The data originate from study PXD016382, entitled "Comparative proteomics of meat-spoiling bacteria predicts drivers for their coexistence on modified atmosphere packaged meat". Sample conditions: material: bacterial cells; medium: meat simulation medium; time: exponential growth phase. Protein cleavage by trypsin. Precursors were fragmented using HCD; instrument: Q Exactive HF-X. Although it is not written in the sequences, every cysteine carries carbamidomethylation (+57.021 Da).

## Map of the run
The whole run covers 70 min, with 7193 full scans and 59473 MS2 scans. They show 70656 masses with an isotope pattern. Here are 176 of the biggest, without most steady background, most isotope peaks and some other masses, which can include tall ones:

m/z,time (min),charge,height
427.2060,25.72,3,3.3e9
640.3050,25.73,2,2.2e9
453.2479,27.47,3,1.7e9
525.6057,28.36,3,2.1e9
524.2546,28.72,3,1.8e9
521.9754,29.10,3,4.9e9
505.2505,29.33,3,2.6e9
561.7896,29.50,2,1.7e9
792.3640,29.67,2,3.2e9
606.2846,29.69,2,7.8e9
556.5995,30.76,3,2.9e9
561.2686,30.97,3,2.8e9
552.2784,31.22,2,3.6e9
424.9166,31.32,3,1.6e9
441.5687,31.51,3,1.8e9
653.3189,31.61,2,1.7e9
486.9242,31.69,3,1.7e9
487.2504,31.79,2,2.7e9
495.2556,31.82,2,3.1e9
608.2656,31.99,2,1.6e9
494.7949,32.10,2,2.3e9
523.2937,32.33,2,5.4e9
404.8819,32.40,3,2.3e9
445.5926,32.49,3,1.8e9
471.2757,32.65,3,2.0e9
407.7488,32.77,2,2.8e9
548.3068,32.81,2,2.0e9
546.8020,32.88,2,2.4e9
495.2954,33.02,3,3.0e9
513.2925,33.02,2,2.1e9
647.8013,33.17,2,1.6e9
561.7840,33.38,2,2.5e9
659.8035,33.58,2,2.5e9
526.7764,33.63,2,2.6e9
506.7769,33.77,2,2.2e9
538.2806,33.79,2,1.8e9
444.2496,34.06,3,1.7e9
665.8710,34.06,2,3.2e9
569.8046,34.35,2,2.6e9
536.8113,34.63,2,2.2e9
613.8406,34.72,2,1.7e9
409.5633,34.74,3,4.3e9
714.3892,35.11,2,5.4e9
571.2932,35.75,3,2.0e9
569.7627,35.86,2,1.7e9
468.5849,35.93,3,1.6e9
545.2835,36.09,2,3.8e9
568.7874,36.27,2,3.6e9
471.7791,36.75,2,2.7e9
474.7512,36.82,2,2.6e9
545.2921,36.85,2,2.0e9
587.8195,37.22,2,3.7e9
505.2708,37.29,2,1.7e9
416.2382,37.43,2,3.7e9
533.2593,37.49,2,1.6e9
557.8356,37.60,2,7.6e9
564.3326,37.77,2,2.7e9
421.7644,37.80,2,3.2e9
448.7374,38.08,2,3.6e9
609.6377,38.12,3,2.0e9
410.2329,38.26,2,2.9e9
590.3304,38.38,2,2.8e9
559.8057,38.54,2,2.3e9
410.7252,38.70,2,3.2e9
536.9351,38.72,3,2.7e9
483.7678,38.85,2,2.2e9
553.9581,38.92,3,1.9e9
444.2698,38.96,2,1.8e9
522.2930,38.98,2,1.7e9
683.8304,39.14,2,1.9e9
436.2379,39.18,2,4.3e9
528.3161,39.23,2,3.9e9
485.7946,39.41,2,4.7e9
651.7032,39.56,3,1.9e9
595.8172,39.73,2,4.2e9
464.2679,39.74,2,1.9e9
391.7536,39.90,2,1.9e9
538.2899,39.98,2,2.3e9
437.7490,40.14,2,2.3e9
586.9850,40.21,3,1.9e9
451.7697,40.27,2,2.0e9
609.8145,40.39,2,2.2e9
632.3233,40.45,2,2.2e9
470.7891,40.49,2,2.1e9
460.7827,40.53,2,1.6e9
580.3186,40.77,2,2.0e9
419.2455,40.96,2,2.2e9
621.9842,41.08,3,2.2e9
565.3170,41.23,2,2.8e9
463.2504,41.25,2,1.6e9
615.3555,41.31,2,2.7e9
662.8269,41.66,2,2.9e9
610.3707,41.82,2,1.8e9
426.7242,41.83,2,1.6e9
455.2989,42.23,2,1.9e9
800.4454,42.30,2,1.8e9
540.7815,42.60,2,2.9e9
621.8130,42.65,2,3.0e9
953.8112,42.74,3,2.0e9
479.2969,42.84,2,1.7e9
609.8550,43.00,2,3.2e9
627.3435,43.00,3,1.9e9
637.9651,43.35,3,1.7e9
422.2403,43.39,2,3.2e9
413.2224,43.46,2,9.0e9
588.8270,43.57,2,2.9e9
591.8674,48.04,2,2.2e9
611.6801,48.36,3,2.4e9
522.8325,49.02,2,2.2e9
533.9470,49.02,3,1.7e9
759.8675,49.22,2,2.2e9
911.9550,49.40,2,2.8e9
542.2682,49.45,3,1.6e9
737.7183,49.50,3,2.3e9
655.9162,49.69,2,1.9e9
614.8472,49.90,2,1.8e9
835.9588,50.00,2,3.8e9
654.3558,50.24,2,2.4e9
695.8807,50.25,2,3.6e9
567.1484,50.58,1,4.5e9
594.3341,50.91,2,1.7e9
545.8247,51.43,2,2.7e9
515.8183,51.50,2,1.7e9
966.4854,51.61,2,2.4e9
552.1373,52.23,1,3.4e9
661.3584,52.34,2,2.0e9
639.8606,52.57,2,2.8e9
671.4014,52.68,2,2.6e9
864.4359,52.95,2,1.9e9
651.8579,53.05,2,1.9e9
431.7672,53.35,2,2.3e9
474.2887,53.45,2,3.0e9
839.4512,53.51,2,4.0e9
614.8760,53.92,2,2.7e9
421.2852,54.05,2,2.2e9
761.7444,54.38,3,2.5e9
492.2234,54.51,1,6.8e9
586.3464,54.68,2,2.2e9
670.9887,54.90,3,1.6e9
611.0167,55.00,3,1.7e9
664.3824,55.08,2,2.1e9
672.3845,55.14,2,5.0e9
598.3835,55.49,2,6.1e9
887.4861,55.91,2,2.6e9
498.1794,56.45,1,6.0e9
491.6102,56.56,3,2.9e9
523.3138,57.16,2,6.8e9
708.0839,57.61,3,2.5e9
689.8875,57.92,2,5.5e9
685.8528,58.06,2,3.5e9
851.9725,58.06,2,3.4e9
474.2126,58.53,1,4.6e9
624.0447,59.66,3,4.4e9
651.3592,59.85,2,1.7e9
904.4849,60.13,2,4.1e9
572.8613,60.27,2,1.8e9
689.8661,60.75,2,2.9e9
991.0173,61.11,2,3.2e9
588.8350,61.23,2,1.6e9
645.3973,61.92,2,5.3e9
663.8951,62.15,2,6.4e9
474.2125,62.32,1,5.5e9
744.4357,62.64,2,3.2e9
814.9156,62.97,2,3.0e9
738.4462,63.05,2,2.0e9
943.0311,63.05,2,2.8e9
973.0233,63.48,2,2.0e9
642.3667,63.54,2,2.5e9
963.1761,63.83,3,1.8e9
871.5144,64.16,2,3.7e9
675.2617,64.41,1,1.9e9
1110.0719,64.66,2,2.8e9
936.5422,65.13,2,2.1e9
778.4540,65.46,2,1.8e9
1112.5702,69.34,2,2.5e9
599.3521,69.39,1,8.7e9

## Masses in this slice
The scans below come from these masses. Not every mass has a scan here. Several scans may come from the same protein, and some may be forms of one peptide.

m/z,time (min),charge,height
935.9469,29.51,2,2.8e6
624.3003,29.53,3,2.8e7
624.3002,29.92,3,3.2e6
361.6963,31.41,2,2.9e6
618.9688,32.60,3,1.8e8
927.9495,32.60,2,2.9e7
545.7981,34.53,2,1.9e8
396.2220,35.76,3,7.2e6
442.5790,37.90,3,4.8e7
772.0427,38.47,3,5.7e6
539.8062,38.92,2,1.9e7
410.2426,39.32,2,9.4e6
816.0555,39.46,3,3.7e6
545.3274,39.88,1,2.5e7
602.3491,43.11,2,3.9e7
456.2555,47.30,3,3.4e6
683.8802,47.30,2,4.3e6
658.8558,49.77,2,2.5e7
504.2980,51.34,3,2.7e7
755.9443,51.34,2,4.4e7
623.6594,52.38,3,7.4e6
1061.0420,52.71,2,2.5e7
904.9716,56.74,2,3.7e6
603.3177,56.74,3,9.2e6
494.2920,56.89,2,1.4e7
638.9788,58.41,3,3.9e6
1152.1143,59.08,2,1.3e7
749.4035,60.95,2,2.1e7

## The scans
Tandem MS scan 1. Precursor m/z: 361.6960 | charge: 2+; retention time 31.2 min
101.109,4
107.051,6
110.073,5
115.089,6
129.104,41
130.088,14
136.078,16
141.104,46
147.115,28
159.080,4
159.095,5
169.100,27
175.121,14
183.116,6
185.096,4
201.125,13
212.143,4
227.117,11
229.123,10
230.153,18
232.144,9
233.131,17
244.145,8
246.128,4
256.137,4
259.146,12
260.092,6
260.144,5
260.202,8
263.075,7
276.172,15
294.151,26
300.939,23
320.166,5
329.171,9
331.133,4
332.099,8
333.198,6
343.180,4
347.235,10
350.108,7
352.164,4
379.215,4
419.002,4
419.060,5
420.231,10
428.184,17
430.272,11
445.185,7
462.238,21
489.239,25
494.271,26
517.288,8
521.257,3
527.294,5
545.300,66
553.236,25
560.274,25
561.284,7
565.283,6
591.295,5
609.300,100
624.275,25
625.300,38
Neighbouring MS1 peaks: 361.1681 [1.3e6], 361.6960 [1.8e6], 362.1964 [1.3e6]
Best candidate: not identified

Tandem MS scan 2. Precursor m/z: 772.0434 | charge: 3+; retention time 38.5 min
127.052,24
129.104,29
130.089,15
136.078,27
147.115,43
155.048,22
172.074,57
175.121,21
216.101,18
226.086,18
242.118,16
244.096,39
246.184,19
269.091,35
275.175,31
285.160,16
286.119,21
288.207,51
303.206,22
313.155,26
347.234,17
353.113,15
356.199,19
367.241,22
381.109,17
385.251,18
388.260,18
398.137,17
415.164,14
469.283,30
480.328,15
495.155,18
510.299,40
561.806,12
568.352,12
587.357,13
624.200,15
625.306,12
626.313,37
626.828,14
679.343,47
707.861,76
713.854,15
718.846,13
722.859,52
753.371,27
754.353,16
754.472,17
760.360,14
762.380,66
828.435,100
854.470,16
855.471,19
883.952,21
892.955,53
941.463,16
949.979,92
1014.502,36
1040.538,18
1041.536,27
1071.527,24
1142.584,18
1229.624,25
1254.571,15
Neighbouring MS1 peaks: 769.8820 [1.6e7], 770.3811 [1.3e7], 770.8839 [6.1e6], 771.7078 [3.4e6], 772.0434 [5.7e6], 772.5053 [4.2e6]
Best candidate: GNNENELQYEQNRVDYTVK via the M+1 peak
Match probability: 99%
Peak assignments: 129.10: y1-18, 130.09: y1-17, 136.08: immonium Y, 147.12: y1, 155.05: b2-17, 172.07: b2, 216.10: int. NE-28, 226.09: int. NE-18, 244.10: int. NE, 246.18: y2, 269.09: b3-17, 286.12: b3, 347.23: y3, 398.14: b4-17, 415.16: b4, 510.30: y4, 561.81: y9(2+), 707.86: y11(2+), 828.44: y13(2+), 883.95: y14-18(2+), 892.96: y14(2+), 941.46: y15-17(2+), 949.98: y15(2+), 1014.50: y16(2+), 1071.53: y17(2+)

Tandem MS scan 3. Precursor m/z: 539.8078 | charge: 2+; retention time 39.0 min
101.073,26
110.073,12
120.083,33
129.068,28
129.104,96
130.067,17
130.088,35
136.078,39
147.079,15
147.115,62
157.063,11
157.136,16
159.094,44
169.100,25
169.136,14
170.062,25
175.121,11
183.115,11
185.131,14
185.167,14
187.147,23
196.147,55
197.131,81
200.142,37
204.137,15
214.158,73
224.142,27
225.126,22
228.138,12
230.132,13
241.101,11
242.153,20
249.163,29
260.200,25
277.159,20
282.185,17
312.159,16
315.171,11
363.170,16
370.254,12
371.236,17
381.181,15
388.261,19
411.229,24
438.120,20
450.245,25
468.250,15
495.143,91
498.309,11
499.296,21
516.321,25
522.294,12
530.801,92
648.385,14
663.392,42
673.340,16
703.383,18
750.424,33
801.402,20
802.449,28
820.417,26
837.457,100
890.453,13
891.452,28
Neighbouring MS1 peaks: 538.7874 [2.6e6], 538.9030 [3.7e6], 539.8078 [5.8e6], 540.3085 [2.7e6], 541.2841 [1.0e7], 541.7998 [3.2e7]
Best candidate: QLSSFQQLK
Match probability: 99%
Peak assignments: 101.07: a1, 120.08: immonium F, 129.10: y1-18, 130.09: y1-17, 147.12: y1, 214.16: a2, 224.14: b2-18, 225.13: b2-17, 242.15: b2, 260.20: y2, 312.16: b3-17, 363.17: int. SFQ, 371.24: y3-17, 388.26: y3, 498.31: y4-18, 499.30: y4-17, 516.32: y4, 530.80: parent-18(2+), 663.39: y5, 673.34: b6-18, 750.42: y6, 801.40: b7-18, 837.46: y7

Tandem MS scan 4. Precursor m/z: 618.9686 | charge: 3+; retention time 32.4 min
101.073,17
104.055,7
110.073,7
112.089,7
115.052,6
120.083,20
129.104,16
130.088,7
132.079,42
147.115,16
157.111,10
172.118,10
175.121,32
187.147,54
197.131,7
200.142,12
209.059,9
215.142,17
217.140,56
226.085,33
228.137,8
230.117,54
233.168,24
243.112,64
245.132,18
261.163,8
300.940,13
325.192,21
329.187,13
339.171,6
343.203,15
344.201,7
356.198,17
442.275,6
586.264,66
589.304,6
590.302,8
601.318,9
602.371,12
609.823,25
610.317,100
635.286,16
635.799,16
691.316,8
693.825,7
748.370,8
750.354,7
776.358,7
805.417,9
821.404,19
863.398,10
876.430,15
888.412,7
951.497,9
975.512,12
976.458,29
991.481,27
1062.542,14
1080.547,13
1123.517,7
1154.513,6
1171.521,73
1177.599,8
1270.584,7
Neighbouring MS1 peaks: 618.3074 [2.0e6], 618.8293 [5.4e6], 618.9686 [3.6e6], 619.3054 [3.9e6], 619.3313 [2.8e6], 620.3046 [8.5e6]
Best candidate: NQLTQVPADNHEETMK
Match probability: 90%
Peak assignments: 101.07: immonium Q, 104.06: immonium M, 110.07: immonium H, 129.10: y1-18, 130.09: y1-17, 147.12: y1, 226.09: b2-17, 243.11: b2, 325.19: int. QVP, 329.19: int. TQV, 339.17: b3-17, 343.20: int. QLT, 356.20: b3, 442.28: int. LTQV, 586.26: y10(2+), 635.80: y11(2+), 691.32: y12-17(2+), 750.35: y13(2+), 1171.52: y10, 1270.58: y11

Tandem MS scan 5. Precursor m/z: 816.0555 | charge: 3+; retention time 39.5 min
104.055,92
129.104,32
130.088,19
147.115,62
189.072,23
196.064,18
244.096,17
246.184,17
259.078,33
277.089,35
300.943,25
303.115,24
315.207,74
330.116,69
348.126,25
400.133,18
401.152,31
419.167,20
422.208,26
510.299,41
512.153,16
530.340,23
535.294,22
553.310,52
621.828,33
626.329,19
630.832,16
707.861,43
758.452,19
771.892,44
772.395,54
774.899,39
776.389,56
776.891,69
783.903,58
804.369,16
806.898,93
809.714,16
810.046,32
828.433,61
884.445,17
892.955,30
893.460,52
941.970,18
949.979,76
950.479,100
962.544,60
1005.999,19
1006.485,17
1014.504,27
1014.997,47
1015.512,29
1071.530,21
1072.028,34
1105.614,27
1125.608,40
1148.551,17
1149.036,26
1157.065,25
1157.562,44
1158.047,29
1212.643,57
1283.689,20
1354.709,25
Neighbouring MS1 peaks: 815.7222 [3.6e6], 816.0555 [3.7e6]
Best candidate: MGNNENELQYEQNRVDYTVK via the M+2 peak
Match probability: 98%
Peak assignments: 104.06: immonium M, 129.10: y1-18, 130.09: y1-17, 147.12: y1, 189.07: b2, 246.18: y2, 303.12: b3, 400.13: b4-17, 510.30: y4, 626.33: y10(2+), 707.86: y11(2+), 771.89: y12(2+), 772.40: y12(2+) iso1, 809.71: parent-17(3+), 810.05: parent-17(3+) iso1, 828.43: y13(2+), 884.45: y14-17(2+), 892.96: y14(2+), 893.46: y14(2+) iso1, 949.98: y15(2+), 950.48: y15(2+) iso1, 1014.50: y16(2+), 1015.00: y16(2+) iso1, 1071.53: y17(2+), 1072.03: y17(2+) iso1, 1148.55: y19-17(2+), 1157.07: y19(2+), 1157.56: y19(2+) iso1

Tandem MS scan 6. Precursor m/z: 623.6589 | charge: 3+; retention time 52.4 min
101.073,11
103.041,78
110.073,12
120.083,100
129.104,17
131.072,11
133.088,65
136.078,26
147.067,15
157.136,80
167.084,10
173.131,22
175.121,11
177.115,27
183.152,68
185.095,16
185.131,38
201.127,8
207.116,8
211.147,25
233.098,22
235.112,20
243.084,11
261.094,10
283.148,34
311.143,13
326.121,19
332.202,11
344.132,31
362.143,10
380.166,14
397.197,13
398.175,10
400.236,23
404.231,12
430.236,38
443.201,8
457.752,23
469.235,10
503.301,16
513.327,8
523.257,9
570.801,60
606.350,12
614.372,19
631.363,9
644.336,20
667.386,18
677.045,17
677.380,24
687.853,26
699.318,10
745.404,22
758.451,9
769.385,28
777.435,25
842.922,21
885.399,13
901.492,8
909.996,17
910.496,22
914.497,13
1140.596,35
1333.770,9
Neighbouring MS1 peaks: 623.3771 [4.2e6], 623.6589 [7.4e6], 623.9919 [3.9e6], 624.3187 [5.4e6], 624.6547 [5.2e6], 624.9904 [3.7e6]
Best candidate: ALFYSFPEHYTLPQR
Match probability: 99%
Peak assignments: 101.07: immonium Q, 110.07: immonium H, 120.08: immonium F, 136.08: immonium Y, 157.14: a2, 175.12: y1, 185.13: b2, 332.20: b3, 380.17: int. FYS-18, 398.18: int. FYS, 400.24: y3, 457.75: y7(2+), 513.33: y4, 570.80: y9(2+), 614.37: y5, 644.34: y10(2+), 687.85: y11(2+), 769.39: y12(2+), 777.44: y6, 842.92: y13(2+), 914.50: y7, 1140.60: y9
Another precursor seems to contribute: DFLDHAWLQNQVQTR/3 at m/z 624.32, with 404.23: y3, 503.30: y4, 631.36: y5, 699.32: b6, 745.40: y6, 885.40: b7

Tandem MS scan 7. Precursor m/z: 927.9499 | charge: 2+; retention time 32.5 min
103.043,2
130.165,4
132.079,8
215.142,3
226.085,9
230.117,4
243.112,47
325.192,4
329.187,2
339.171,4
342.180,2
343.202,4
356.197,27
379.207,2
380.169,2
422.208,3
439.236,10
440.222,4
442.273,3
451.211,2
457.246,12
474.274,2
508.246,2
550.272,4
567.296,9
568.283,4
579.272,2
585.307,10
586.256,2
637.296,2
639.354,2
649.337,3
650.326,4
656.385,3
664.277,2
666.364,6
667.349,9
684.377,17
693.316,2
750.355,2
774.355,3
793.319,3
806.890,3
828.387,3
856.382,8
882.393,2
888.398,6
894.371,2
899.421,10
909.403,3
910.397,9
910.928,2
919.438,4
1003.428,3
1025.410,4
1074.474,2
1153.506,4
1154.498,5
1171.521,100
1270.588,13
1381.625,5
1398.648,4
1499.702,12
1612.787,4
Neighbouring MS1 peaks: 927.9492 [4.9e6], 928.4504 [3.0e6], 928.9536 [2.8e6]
The same neutral mass as scan 4, at another charge and at about the same time. The peaks in common include that scan's b2, b3, y10, y11 and y13(2+).
Best candidate: NQLTQVPADNHEETMK
Match probability: 99%
Peak assignments: 215.14: int. LT, 226.09: b2-17, 230.12: int. TQ, 243.11: b2, 325.19: int. QVP, 329.19: int. TQV, 339.17: b3-17, 343.20: int. QLT, 356.20: b3, 379.21: y3, 439.24: b4-18, 440.22: b4-17, 442.27: int. LTQV, 457.25: b4, 508.25: y4, 567.30: b5-18, 568.28: b5-17, 585.31: b5, 637.30: y5, 656.39: a6, 664.28: int. PADNHE, 666.36: b6-18, 667.35: b6-17, 684.38: b6, 750.36: y13(2+), 774.36: y6, 806.89: y14(2+), 888.40: y7, 919.44: parent-17(2+), 1003.43: y8, 1074.47: y9, 1153.51: y10-18, 1154.50: y10-17, 1171.52: y10, 1270.59: y11, 1381.63: y12-17, 1398.65: y12, 1499.70: y13, 1612.79: y14

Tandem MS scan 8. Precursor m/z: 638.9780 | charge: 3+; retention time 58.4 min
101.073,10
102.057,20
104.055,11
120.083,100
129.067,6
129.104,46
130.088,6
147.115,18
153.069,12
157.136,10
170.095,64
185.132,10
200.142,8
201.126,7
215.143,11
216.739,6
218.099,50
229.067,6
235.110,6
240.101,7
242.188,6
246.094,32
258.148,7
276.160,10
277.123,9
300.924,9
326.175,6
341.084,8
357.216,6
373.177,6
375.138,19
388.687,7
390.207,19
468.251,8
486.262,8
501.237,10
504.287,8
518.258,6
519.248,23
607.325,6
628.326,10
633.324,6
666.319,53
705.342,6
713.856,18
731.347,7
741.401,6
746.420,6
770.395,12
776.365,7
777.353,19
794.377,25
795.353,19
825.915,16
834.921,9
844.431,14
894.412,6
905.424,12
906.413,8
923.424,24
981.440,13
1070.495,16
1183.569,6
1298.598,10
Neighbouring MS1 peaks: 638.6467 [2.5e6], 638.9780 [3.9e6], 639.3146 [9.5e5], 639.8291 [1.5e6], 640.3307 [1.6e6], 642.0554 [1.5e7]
Best candidate: NMEIKDLFEQFENEK via the M+1 peak
Match probability: 99%
Peak assignments: 101.07: immonium Q, 102.06: immonium E, 104.06: immonium M, 120.08: immonium F, 129.10: y1-18, 130.09: y1-17, 147.12: y1, 218.10: a2, 229.07: b2-17, 242.19: int. IK, 246.09: b2, 258.15: y2-18, 276.16: y2, 277.12: int. FE, 357.22: int. IKD, 373.18: y3-17, 375.14: b3, 388.69: y6-18(2+), 390.21: y3, 486.26: int. EIKD, 501.24: y4-18, 504.29: int. KDLF, 519.25: y4, 666.32: y5, 705.34: y11-17(2+), 713.86: y11(2+), 731.35: b6, 770.40: y12(2+), 776.37: y6-18, 777.35: y6-17, 794.38: y6, 825.92: y13-18(2+), 834.92: y13(2+), 844.43: b7, 923.42: y7, 1070.50: y8, 1183.57: y9, 1298.60: y10

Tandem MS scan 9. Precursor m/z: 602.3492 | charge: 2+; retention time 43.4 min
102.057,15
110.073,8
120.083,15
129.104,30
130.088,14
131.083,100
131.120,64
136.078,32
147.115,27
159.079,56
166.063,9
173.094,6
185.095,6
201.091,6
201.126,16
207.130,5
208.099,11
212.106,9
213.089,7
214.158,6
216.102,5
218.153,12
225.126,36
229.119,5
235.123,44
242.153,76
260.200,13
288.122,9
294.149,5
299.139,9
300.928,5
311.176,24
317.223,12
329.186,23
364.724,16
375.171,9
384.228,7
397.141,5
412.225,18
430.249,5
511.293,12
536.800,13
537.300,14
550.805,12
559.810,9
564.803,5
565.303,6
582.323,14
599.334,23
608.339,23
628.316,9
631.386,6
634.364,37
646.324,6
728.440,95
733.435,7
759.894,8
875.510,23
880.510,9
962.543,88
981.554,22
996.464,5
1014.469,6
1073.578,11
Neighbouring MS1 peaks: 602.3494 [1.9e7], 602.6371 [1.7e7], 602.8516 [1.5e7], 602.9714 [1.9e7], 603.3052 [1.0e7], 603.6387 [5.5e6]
Best candidate: LQSFPSNIVAK
Match probability: 99%
Peak assignments: 120.08: immonium F, 129.10: y1-18, 130.09: y1-17, 147.12: y1, 185.10: int. PS, 201.13: y2-17, 214.16: a2, 216.10: int. QS, 218.15: y2, 225.13: b2-17, 242.15: b2, 299.14: int. PSN, 311.18: b3-18, 317.22: y3, 329.19: b3, 364.72: y7(2+), 412.23: int. PSNI, 511.29: int. PSNIV, 536.80: y10-18(2+), 537.30: y10-18(2+) iso1, 631.39: y6, 728.44: y7, 875.51: y8, 962.54: y9, 1073.58: y10-17
Another precursor seems to contribute: SAETSDPHTFVPNYLK/3 at m/z 602.64, with 159.08: b2, 260.20: y2, 288.12: b3, 634.36: y5, 733.44: y6, 880.51: y7, 981.55: y8

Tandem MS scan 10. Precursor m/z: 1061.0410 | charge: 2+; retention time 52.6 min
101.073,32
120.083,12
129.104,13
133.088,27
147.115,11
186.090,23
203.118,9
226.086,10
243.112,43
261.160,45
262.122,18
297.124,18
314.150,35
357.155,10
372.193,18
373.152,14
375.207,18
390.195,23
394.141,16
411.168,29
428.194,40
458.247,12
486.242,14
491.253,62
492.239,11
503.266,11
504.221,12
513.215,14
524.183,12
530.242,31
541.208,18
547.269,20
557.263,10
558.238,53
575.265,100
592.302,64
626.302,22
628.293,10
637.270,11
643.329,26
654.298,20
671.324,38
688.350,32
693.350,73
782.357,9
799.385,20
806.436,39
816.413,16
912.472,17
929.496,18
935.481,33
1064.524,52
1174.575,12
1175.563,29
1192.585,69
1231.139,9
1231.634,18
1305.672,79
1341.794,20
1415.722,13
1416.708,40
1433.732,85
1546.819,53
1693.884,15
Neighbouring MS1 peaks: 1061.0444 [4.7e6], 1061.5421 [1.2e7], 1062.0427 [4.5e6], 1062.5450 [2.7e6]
Best candidate: ANQNFIQLQEELTTTENK
Match probability: 99%
Peak assignments: 101.07: immonium Q, 120.08: immonium F, 129.10: y1-18, 147.12: y1, 186.09: b2, 243.11: int. NQ, 261.16: y2, 262.12: int. NF, 297.12: b3-17, 314.15: b3, 357.16: int. NQN, 372.19: y3-18, 375.21: int. NFI, 411.17: b4-17, 428.19: b4, 491.25: y4, 503.27: int. QNFI, 547.27: a5, 558.24: b5-17, 575.27: b5, 592.30: y5, 671.32: b6-17, 688.35: b6, 693.35: y6, 799.39: b7-17, 806.44: y7, 816.41: b7, 912.47: b8-17, 929.50: b8, 935.48: y8, 1064.52: y9, 1174.58: y10-18, 1175.56: y10-17, 1192.59: y10, 1305.67: y11, 1415.72: y12-18, 1416.71: y12-17, 1433.73: y12, 1546.82: y13, 1693.88: y14

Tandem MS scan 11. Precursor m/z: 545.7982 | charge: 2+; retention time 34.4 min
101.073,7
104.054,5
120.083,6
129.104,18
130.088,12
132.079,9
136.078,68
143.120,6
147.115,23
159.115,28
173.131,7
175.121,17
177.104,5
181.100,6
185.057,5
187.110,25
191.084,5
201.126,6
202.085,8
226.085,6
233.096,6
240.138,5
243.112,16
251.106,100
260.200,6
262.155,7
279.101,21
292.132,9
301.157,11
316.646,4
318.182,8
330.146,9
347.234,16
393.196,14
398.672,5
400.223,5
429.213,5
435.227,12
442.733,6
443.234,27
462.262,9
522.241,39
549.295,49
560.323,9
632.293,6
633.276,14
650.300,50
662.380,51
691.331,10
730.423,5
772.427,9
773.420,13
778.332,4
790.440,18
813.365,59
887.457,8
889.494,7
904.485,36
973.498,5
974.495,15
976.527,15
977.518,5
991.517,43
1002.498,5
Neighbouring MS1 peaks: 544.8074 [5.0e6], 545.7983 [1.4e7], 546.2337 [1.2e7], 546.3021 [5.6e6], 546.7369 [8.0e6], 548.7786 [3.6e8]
Best candidate: VSNQLSDSLK
Match probability: 75%
Next best: VSNQISDSLK (25%)
Peak assignments (first sequence): 101.07: immonium Q, 129.10: y1-18, 130.09: y1-17, 147.12: y1, 159.12: a2, 187.11: b2, 260.20: y2, 301.16: b3, 330.15: int. SNQ, 347.23: y3, 429.21: b4, 443.23: int. SNQL, 462.26: y4, 549.30: y5, 662.38: y6, 772.43: y7-18, 773.42: y7-17, 790.44: y7, 887.46: y8-17, 904.49: y8, 974.50: y9-17, 991.52: y9
Another precursor seems to contribute: DYYQEMSR/2 at m/z 546.23, with 175.12: y1, 262.16: y2, 279.10: b2, 393.20: y3, 522.24: y4, 650.30: y5, 813.37: y6

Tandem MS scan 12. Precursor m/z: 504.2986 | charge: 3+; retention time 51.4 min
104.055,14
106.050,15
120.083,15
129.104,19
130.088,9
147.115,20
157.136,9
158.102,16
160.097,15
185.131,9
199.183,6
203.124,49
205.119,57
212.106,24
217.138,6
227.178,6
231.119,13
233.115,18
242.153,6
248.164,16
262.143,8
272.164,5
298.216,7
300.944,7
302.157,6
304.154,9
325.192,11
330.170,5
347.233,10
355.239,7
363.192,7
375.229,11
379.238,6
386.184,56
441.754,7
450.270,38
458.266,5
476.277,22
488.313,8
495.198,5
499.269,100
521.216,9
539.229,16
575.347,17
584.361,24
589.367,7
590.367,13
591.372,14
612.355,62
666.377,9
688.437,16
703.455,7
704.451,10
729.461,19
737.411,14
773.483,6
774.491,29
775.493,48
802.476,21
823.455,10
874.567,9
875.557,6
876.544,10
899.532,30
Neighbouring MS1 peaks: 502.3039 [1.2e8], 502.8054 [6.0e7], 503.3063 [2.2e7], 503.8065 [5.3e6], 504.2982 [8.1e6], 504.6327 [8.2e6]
Best candidate: RNDLIPNLVETVK
Match probability: 99%
Peak assignments: 129.10: y1-18, 130.09: y1-17, 147.12: y1, 325.19: int. IPN, 330.17: int. VET, 347.23: y3, 386.18: b3, 441.75: y8-17(2+), 450.27: y8(2+), 458.27: y4-18, 476.28: y4, 499.27: b4, 575.35: y5, 584.36: a5, 612.36: b5, 688.44: y6, 802.48: y7, 823.46: b7, 899.53: y8

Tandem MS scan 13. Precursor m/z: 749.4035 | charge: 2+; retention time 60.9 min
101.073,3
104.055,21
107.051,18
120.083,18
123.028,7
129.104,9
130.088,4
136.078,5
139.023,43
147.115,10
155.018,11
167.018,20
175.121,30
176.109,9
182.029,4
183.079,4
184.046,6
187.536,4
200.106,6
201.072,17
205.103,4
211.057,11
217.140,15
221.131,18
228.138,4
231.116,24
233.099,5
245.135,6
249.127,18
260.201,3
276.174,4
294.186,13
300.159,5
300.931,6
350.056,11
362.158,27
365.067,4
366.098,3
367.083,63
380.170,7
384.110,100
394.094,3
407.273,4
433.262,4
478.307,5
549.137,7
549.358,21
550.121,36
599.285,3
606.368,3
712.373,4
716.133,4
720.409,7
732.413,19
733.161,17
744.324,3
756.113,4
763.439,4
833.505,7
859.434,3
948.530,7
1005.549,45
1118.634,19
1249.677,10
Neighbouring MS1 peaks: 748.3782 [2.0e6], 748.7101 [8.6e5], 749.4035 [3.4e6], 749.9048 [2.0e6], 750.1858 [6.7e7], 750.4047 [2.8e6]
Best candidate: FTMLGDLNQAIFK
Match probability: 99%
Peak assignments: 101.07: immonium Q, 104.06: immonium M, 120.08: immonium F, 129.10: y1-18, 130.09: y1-17, 147.12: y1, 221.13: a2, 231.12: b2-18, 249.13: b2, 276.17: y2-18, 294.19: y2, 362.16: b3-18, 380.17: b3, 407.27: y3, 478.31: y4, 606.37: y5, 720.41: y6, 833.51: y7, 948.53: y8, 1005.55: y9, 1118.63: y10, 1249.68: y11

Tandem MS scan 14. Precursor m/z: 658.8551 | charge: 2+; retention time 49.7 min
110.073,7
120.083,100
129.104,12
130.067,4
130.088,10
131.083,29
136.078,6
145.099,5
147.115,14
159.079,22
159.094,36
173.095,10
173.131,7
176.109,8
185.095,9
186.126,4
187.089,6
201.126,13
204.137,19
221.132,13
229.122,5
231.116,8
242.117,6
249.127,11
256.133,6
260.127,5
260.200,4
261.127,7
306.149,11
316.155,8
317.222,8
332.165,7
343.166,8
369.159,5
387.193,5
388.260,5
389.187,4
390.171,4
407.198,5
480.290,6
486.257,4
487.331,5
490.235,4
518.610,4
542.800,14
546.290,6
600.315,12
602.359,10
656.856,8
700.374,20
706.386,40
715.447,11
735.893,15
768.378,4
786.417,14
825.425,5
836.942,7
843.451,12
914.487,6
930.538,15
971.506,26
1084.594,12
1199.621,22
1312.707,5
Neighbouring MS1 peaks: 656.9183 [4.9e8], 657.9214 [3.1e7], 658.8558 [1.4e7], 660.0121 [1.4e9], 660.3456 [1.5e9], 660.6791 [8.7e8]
Best candidate: EAWSQIDVQLK
Match probability: 99%
Peak assignments: 129.10: y1-18, 130.09: y1-17, 147.12: y1, 159.09: immonium W, 173.10: a2, 260.20: y2, 369.16: b3-18, 388.26: y3, 487.33: y4, 602.36: y5, 715.45: y6, 930.54: y8

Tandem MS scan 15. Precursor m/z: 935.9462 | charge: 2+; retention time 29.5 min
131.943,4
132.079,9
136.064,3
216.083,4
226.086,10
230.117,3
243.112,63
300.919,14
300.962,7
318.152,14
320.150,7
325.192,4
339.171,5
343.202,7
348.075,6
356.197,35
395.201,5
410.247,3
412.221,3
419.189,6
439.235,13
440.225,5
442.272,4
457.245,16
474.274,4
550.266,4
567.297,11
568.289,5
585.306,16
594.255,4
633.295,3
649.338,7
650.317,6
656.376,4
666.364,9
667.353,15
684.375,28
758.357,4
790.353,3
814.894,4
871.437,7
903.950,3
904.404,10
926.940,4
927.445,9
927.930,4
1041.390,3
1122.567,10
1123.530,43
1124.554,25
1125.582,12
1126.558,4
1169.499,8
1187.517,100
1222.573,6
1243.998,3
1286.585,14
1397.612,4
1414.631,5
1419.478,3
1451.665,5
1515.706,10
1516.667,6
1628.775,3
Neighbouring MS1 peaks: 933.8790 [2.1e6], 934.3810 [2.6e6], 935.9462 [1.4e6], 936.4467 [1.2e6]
Against scan 7, the neutral mass is about 15.99 Da heavier. The peaks in common include that scan's b2, b3, b4, b5 and b6. Moved by the same mass: scan 7's y3 to 395.20, y6 to 790.35, y7 to 904.40, y10 to 1187.52, y11 to 1286.59.
Best candidate: NQLTQVPADNHEETM(ox)K
Match probability: 90%
Peak assignments: 226.09: b2-17, 230.12: int. TQ, 243.11: b2, 325.19: int. QVP, 339.17: b3-17, 343.20: int. QLT, 356.20: b3, 395.20: y3, 439.24: b4-18, 440.23: b4-17, 442.27: int. LTQV, 457.25: b4, 567.30: b5-18, 585.31: b5, 594.26: y10(2+), 656.38: a6, 666.36: b6-18, 667.35: b6-17, 684.38: b6, 758.36: y13(2+), 790.35: y6, 814.89: y14(2+), 903.95: parent-64(2+), 904.40: y7, 926.94: parent-18(2+), 927.45: parent-18(2+) iso1, 1169.50: y10-18, 1187.52: y10, 1286.59: y11, 1397.61: y12-17, 1414.63: y12, 1515.71: y13, 1628.78: y14

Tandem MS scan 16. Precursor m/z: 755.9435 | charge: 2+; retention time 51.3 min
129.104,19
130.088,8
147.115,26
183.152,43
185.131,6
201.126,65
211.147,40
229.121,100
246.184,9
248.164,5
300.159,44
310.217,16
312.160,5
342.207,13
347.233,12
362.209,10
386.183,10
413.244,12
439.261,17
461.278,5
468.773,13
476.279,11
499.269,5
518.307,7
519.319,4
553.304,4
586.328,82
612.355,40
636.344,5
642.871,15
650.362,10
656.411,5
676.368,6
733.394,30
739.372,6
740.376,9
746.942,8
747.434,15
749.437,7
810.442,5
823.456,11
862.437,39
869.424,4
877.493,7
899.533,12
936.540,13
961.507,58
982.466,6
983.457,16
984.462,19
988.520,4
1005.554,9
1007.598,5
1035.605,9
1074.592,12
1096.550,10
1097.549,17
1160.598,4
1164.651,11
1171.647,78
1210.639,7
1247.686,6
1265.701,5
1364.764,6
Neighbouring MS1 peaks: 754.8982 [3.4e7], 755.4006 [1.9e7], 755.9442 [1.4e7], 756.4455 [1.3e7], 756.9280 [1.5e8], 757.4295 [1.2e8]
Same neutral mass as scan 12, at another charge and at about the same time. Shared peaks include scan 12's b3, b4, b5, b7, y1, y3, y4 and y8.
Best candidate: RNDLIPNLVETVK
Match probability: 99%
Peak assignments: 129.10: y1-18, 130.09: y1-17, 147.12: y1, 246.18: y2, 342.21: int. DLI, 347.23: y3, 386.18: b3, 439.26: int. DLIP, 468.77: b8(2+), 476.28: y4, 499.27: b4, 518.31: b9(2+), 553.30: int. PNLVE, 612.36: b5, 746.94: parent-18(2+), 747.43: parent-17(2+), 823.46: b7, 899.53: y8, 936.54: b8, 1035.61: b9, 1164.65: b10, 1247.69: b11-18, 1265.70: b11, 1364.76: b12
Another precursor seems to contribute: DLALLNEGGYSVEK/2 at m/z 754.39, with 229.12: b2, 300.16: b3, 413.24: b4, 739.37: y7, 982.47: y9

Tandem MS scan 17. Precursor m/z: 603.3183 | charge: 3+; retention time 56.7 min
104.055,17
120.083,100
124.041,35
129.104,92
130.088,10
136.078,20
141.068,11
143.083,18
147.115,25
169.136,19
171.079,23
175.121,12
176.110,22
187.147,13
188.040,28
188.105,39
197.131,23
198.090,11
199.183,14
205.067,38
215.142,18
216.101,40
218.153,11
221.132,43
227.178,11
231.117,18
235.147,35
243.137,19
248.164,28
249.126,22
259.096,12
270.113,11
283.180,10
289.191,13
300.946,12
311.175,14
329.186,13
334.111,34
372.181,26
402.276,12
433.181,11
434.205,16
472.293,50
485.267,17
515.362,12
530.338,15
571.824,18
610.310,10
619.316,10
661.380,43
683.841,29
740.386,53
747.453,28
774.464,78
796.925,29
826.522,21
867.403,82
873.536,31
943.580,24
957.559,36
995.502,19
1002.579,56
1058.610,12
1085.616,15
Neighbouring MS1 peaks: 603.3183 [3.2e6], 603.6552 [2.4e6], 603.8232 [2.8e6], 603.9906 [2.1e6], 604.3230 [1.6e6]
Best candidate: NTLLEEIKPMFDETK
Match probability: 99%
Peak assignments: 104.06: immonium M, 120.08: immonium F, 129.10: y1-18, 130.09: y1-17, 147.12: y1, 188.11: a2, 198.09: b2-18, 216.10: b2, 248.16: y2, 311.18: b3-18, 329.19: b3, 372.18: int. LEE, 434.21: y7(2+), 485.27: int. LLEE, 610.31: y10-18(2+), 619.32: y10(2+), 683.84: y11(2+), 740.39: y12(2+), 796.93: y13(2+), 867.40: y7, 995.50: y8
Another precursor seems to contribute: GM(ox)EVLMELIR/2 at m/z 603.82, with 175.12: y1, 205.07: b2, 334.11: b3, 433.18: b4, 530.34: y4, 661.38: y5, 774.46: y6, 873.54: y7, 1002.58: y8

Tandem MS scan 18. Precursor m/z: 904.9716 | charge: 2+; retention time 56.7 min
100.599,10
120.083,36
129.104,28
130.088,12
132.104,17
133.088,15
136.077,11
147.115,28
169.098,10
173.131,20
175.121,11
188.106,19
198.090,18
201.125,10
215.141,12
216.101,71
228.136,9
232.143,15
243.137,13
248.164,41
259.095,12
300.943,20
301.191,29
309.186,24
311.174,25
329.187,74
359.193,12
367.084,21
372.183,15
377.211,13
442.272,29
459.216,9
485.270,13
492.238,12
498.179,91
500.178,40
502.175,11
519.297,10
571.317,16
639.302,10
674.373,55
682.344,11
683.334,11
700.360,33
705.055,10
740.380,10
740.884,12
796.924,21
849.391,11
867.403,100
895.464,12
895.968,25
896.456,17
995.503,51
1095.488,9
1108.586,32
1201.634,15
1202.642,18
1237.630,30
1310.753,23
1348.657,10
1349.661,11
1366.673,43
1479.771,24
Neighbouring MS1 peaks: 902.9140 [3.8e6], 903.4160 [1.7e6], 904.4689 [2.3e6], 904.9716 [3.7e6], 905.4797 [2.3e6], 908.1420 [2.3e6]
Best candidate: NTLLEEIKPMFDETK via the M+1 peak
Match probability: 99%
Peak assignments: 120.08: immonium F, 129.10: y1-18, 130.09: y1-17, 147.12: y1, 188.11: a2, 198.09: b2-18, 215.14: int. TL, 216.10: b2, 243.14: int. LE, 248.16: y2, 259.10: int. EE, 301.19: a3, 311.17: b3-18, 329.19: b3, 359.19: y3-18, 372.18: int. LEE, 377.21: y3, 442.27: b4, 485.27: int. LLEE, 492.24: y4, 571.32: b5, 639.30: y5, 682.34: b6-18, 683.33: b6-17, 700.36: b6, 740.38: y12(2+), 740.88: y12(2+) iso1, 796.92: y13(2+), 849.39: y7-18, 867.40: y7, 895.46: parent-18(2+), 895.97: parent-17(2+), 995.50: y8, 1108.59: y9, 1237.63: y10, 1348.66: y11-18, 1349.66: y11-18 iso1, 1366.67: y11, 1479.77: y12

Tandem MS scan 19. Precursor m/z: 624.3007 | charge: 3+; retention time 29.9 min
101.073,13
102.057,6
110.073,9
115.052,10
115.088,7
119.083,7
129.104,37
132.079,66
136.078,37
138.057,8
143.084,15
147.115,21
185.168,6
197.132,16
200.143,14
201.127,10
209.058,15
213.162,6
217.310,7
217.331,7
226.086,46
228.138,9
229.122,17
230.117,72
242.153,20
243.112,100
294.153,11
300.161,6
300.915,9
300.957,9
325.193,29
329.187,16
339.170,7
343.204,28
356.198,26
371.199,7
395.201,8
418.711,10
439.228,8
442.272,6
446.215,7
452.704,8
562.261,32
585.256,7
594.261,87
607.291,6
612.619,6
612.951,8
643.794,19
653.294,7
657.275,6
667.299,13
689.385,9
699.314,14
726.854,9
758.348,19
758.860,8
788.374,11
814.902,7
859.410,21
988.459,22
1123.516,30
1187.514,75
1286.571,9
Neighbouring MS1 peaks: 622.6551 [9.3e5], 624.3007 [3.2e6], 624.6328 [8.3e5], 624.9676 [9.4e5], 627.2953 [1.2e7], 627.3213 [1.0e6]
The same neutral mass as scan 15, in a different charge state and at about the same time. Recurring here: scan 15's b2, b3, y3, y10, y10(2+), y11, y13(2+) and y14(2+).
Best candidate: NQLTQVPADNHEETM(ox)K
Match probability: 99%
Peak assignments: 101.07: immonium Q, 102.06: immonium E, 110.07: immonium H, 129.10: y1-18, 147.12: y1, 226.09: b2-17, 243.11: b2, 294.15: y2, 325.19: int. QVP, 329.19: int. TQV, 339.17: b3-17, 343.20: int. QLT, 356.20: b3, 395.20: y3, 439.23: b4-18, 442.27: int. LTQV, 452.70: y7(2+), 562.26: y10-64(2+), 585.26: y10-18(2+), 594.26: y10(2+), 643.79: y11(2+), 653.29: y5, 699.31: y12-17(2+), 758.35: y13(2+), 814.90: y14(2+), 1123.52: y10-64, 1187.51: y10, 1286.57: y11

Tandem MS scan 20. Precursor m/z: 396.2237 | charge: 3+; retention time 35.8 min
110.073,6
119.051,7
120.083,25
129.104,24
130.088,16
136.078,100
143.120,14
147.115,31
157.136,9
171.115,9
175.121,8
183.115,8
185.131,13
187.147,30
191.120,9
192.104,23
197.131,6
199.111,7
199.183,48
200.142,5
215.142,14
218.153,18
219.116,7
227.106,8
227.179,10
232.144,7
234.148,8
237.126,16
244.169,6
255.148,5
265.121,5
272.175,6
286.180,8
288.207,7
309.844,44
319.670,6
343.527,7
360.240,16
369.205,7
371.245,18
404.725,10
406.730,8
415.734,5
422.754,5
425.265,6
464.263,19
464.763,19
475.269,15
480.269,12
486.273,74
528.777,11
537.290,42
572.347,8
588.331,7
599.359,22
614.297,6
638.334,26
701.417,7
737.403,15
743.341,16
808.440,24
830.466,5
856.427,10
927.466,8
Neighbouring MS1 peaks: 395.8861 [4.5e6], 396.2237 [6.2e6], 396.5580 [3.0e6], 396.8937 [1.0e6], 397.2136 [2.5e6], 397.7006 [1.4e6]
Best candidate: LNDRLDEIAK
Match probability: 99%
Peak assignments: 129.10: y1-18, 130.09: y1-17, 147.12: y1, 200.14: a2, 218.15: y2, 422.75: y7(2+), 480.27: y8(2+), 528.78: y9-17(2+), 537.29: y9(2+), 856.43: b7

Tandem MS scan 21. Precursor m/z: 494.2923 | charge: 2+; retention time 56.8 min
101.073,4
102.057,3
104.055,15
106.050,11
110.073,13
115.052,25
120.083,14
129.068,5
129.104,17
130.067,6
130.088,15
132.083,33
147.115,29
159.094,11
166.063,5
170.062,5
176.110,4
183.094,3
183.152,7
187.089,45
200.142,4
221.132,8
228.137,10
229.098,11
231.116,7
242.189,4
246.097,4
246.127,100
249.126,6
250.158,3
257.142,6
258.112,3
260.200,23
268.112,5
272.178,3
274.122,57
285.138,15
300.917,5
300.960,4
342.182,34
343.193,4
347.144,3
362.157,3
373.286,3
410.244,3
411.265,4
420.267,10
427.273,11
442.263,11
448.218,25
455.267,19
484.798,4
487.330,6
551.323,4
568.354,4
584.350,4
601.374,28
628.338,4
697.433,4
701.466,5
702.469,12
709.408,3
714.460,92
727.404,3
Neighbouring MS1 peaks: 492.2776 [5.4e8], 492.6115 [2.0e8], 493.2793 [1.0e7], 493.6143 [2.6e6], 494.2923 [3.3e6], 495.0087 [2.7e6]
Best candidate: SWLNNILK
Match probability: 99%
Peak assignments: 129.10: y1-18, 130.09: y1-17, 147.12: y1, 159.09: immonium W, 200.14: int. LN-28, 228.14: int. LN, 229.10: int. NN, 242.19: y2-18, 246.13: a2, 260.20: y2, 274.12: b2, 342.18: int. LNN, 373.29: y3, 442.26: y7-17(2+), 455.27: int. LNNI, 487.33: y4, 584.35: y5-17, 601.37: y5, 697.43: y6-17, 714.46: y6

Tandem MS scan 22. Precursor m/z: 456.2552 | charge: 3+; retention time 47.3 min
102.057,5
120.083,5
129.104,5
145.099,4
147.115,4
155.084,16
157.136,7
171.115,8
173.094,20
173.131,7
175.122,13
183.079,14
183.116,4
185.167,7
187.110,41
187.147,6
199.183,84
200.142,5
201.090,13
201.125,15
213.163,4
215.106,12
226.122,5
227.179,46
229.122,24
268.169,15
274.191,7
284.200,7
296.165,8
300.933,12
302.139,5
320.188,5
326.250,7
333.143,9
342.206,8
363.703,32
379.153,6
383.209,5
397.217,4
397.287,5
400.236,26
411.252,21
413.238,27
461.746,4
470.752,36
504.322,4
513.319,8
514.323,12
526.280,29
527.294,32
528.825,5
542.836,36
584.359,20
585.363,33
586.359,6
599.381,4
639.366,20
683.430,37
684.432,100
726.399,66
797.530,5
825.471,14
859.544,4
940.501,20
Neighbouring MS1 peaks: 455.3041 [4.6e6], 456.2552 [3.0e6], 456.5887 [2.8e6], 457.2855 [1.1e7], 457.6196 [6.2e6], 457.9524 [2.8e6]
Best candidate: EAILDVSIDHVR
Match probability: 99%
Peak assignments: 102.06: a1, 173.09: a2, 175.12: y1, 183.08: b2-18, 201.09: b2, 274.19: y2, 296.17: b3-18, 302.14: int. DVS, 320.19: y5(2+), 342.21: int. ILD, 363.70: y6(2+), 411.25: y3, 413.24: y7(2+), 461.75: y8-18(2+), 470.75: y8(2+), 526.28: y4, 527.29: y9(2+), 639.37: y5, 726.40: y6, 825.47: y7, 940.50: y8
Another precursor seems to contribute: IIVALPGAR/2 at m/z 455.30, with 227.18: b2, 326.25: b3, 397.29: b4, 400.24: y4, 513.32: y5, 584.36: y6, 683.43: y7

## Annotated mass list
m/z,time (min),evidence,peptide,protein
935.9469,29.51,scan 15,NQLTQVPADNHEETM(ox)K,LemA family protein (A0A2R7ZW57)
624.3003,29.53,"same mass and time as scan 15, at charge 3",NQLTQVPADNHEETM(ox)K,LemA family protein (A0A2R7ZW57)
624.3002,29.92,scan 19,NQLTQVPADNHEETM(ox)K,LemA family protein (A0A2R7ZW57)
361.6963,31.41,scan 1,unknown,-
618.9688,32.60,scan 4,NQLTQVPADNHEETMK,LemA family protein (A0A2R7ZW57)
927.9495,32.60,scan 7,NQLTQVPADNHEETMK,LemA family protein (A0A2R7ZW57)
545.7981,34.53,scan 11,VSNQLSDSLK (I or L uncertain),LemA family protein (A0A2R7ZW57)
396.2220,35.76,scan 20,LNDRLDEIAK,DNA helicase UvrD (A0A7Z8CY27)
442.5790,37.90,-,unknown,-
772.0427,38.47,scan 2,GNNENELQYEQNRVDYTVK via the M+1 peak,DNA helicase UvrD (A0A7Z8CY27)
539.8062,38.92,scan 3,QLSSFQQLK,DNA helicase UvrD (A0A7Z8CY27)
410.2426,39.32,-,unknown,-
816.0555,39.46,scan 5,MGNNENELQYEQNRVDYTVK via the M+2 peak,DNA helicase UvrD (A0A7Z8CY27)
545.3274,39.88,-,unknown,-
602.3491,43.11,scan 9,LQSFPSNIVAK,LemA family protein (A0A2R7ZW57)
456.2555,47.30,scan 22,EAILDVSIDHVR,DNA helicase UvrD (A0A7Z8CY27)
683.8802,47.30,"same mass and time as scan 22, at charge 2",EAILDVSIDHVR,DNA helicase UvrD (A0A7Z8CY27)
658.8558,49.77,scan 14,EAWSQIDVQLK,LemA family protein (A0A2R7ZW57)
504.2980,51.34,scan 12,RNDLIPNLVETVK,LemA family protein (A0A2R7ZW57)
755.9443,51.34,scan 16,RNDLIPNLVETVK,LemA family protein (A0A2R7ZW57)
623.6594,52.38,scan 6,ALFYSFPEHYTLPQR,DNA helicase UvrD (A0A7Z8CY27)
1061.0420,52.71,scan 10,ANQNFIQLQEELTTTENK,LemA family protein (A0A2R7ZW57)
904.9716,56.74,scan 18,NTLLEEIKPMFDETK via the M+1 peak,DNA helicase UvrD (A0A7Z8CY27)
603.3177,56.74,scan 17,NTLLEEIKPMFDETK,DNA helicase UvrD (A0A7Z8CY27)
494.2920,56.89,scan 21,SWLNNILK,DNA helicase UvrD (A0A7Z8CY27)
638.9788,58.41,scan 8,NMEIKDLFEQFENEK via the M+1 peak,DNA helicase UvrD (A0A7Z8CY27)
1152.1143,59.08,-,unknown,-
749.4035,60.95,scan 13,FTMLGDLNQAIFK,DNA helicase UvrD (A0A7Z8CY27)

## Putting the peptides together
- Scans 2, 3, 5, 6, 8, 13, 17, 18, 20, 21 and 22: 10 peptides of DNA helicase UvrD (CKN69_08595, A0A7Z8CY27). These scans cover residues 1-20, 26-37, 88-96, 301-315, 367-381, 389-398, 557-569, 575-589 and 639-646 of its 764 residues.
- Scans 4, 7, 9, 10, 11, 12, 14, 15, 16 and 19: 6 peptides of LemA family protein (CKN69_08960, A0A2R7ZW57). These scans cover residues 33-43, 45-57, 75-100, 114-131 and 150-160 of its 184 residues.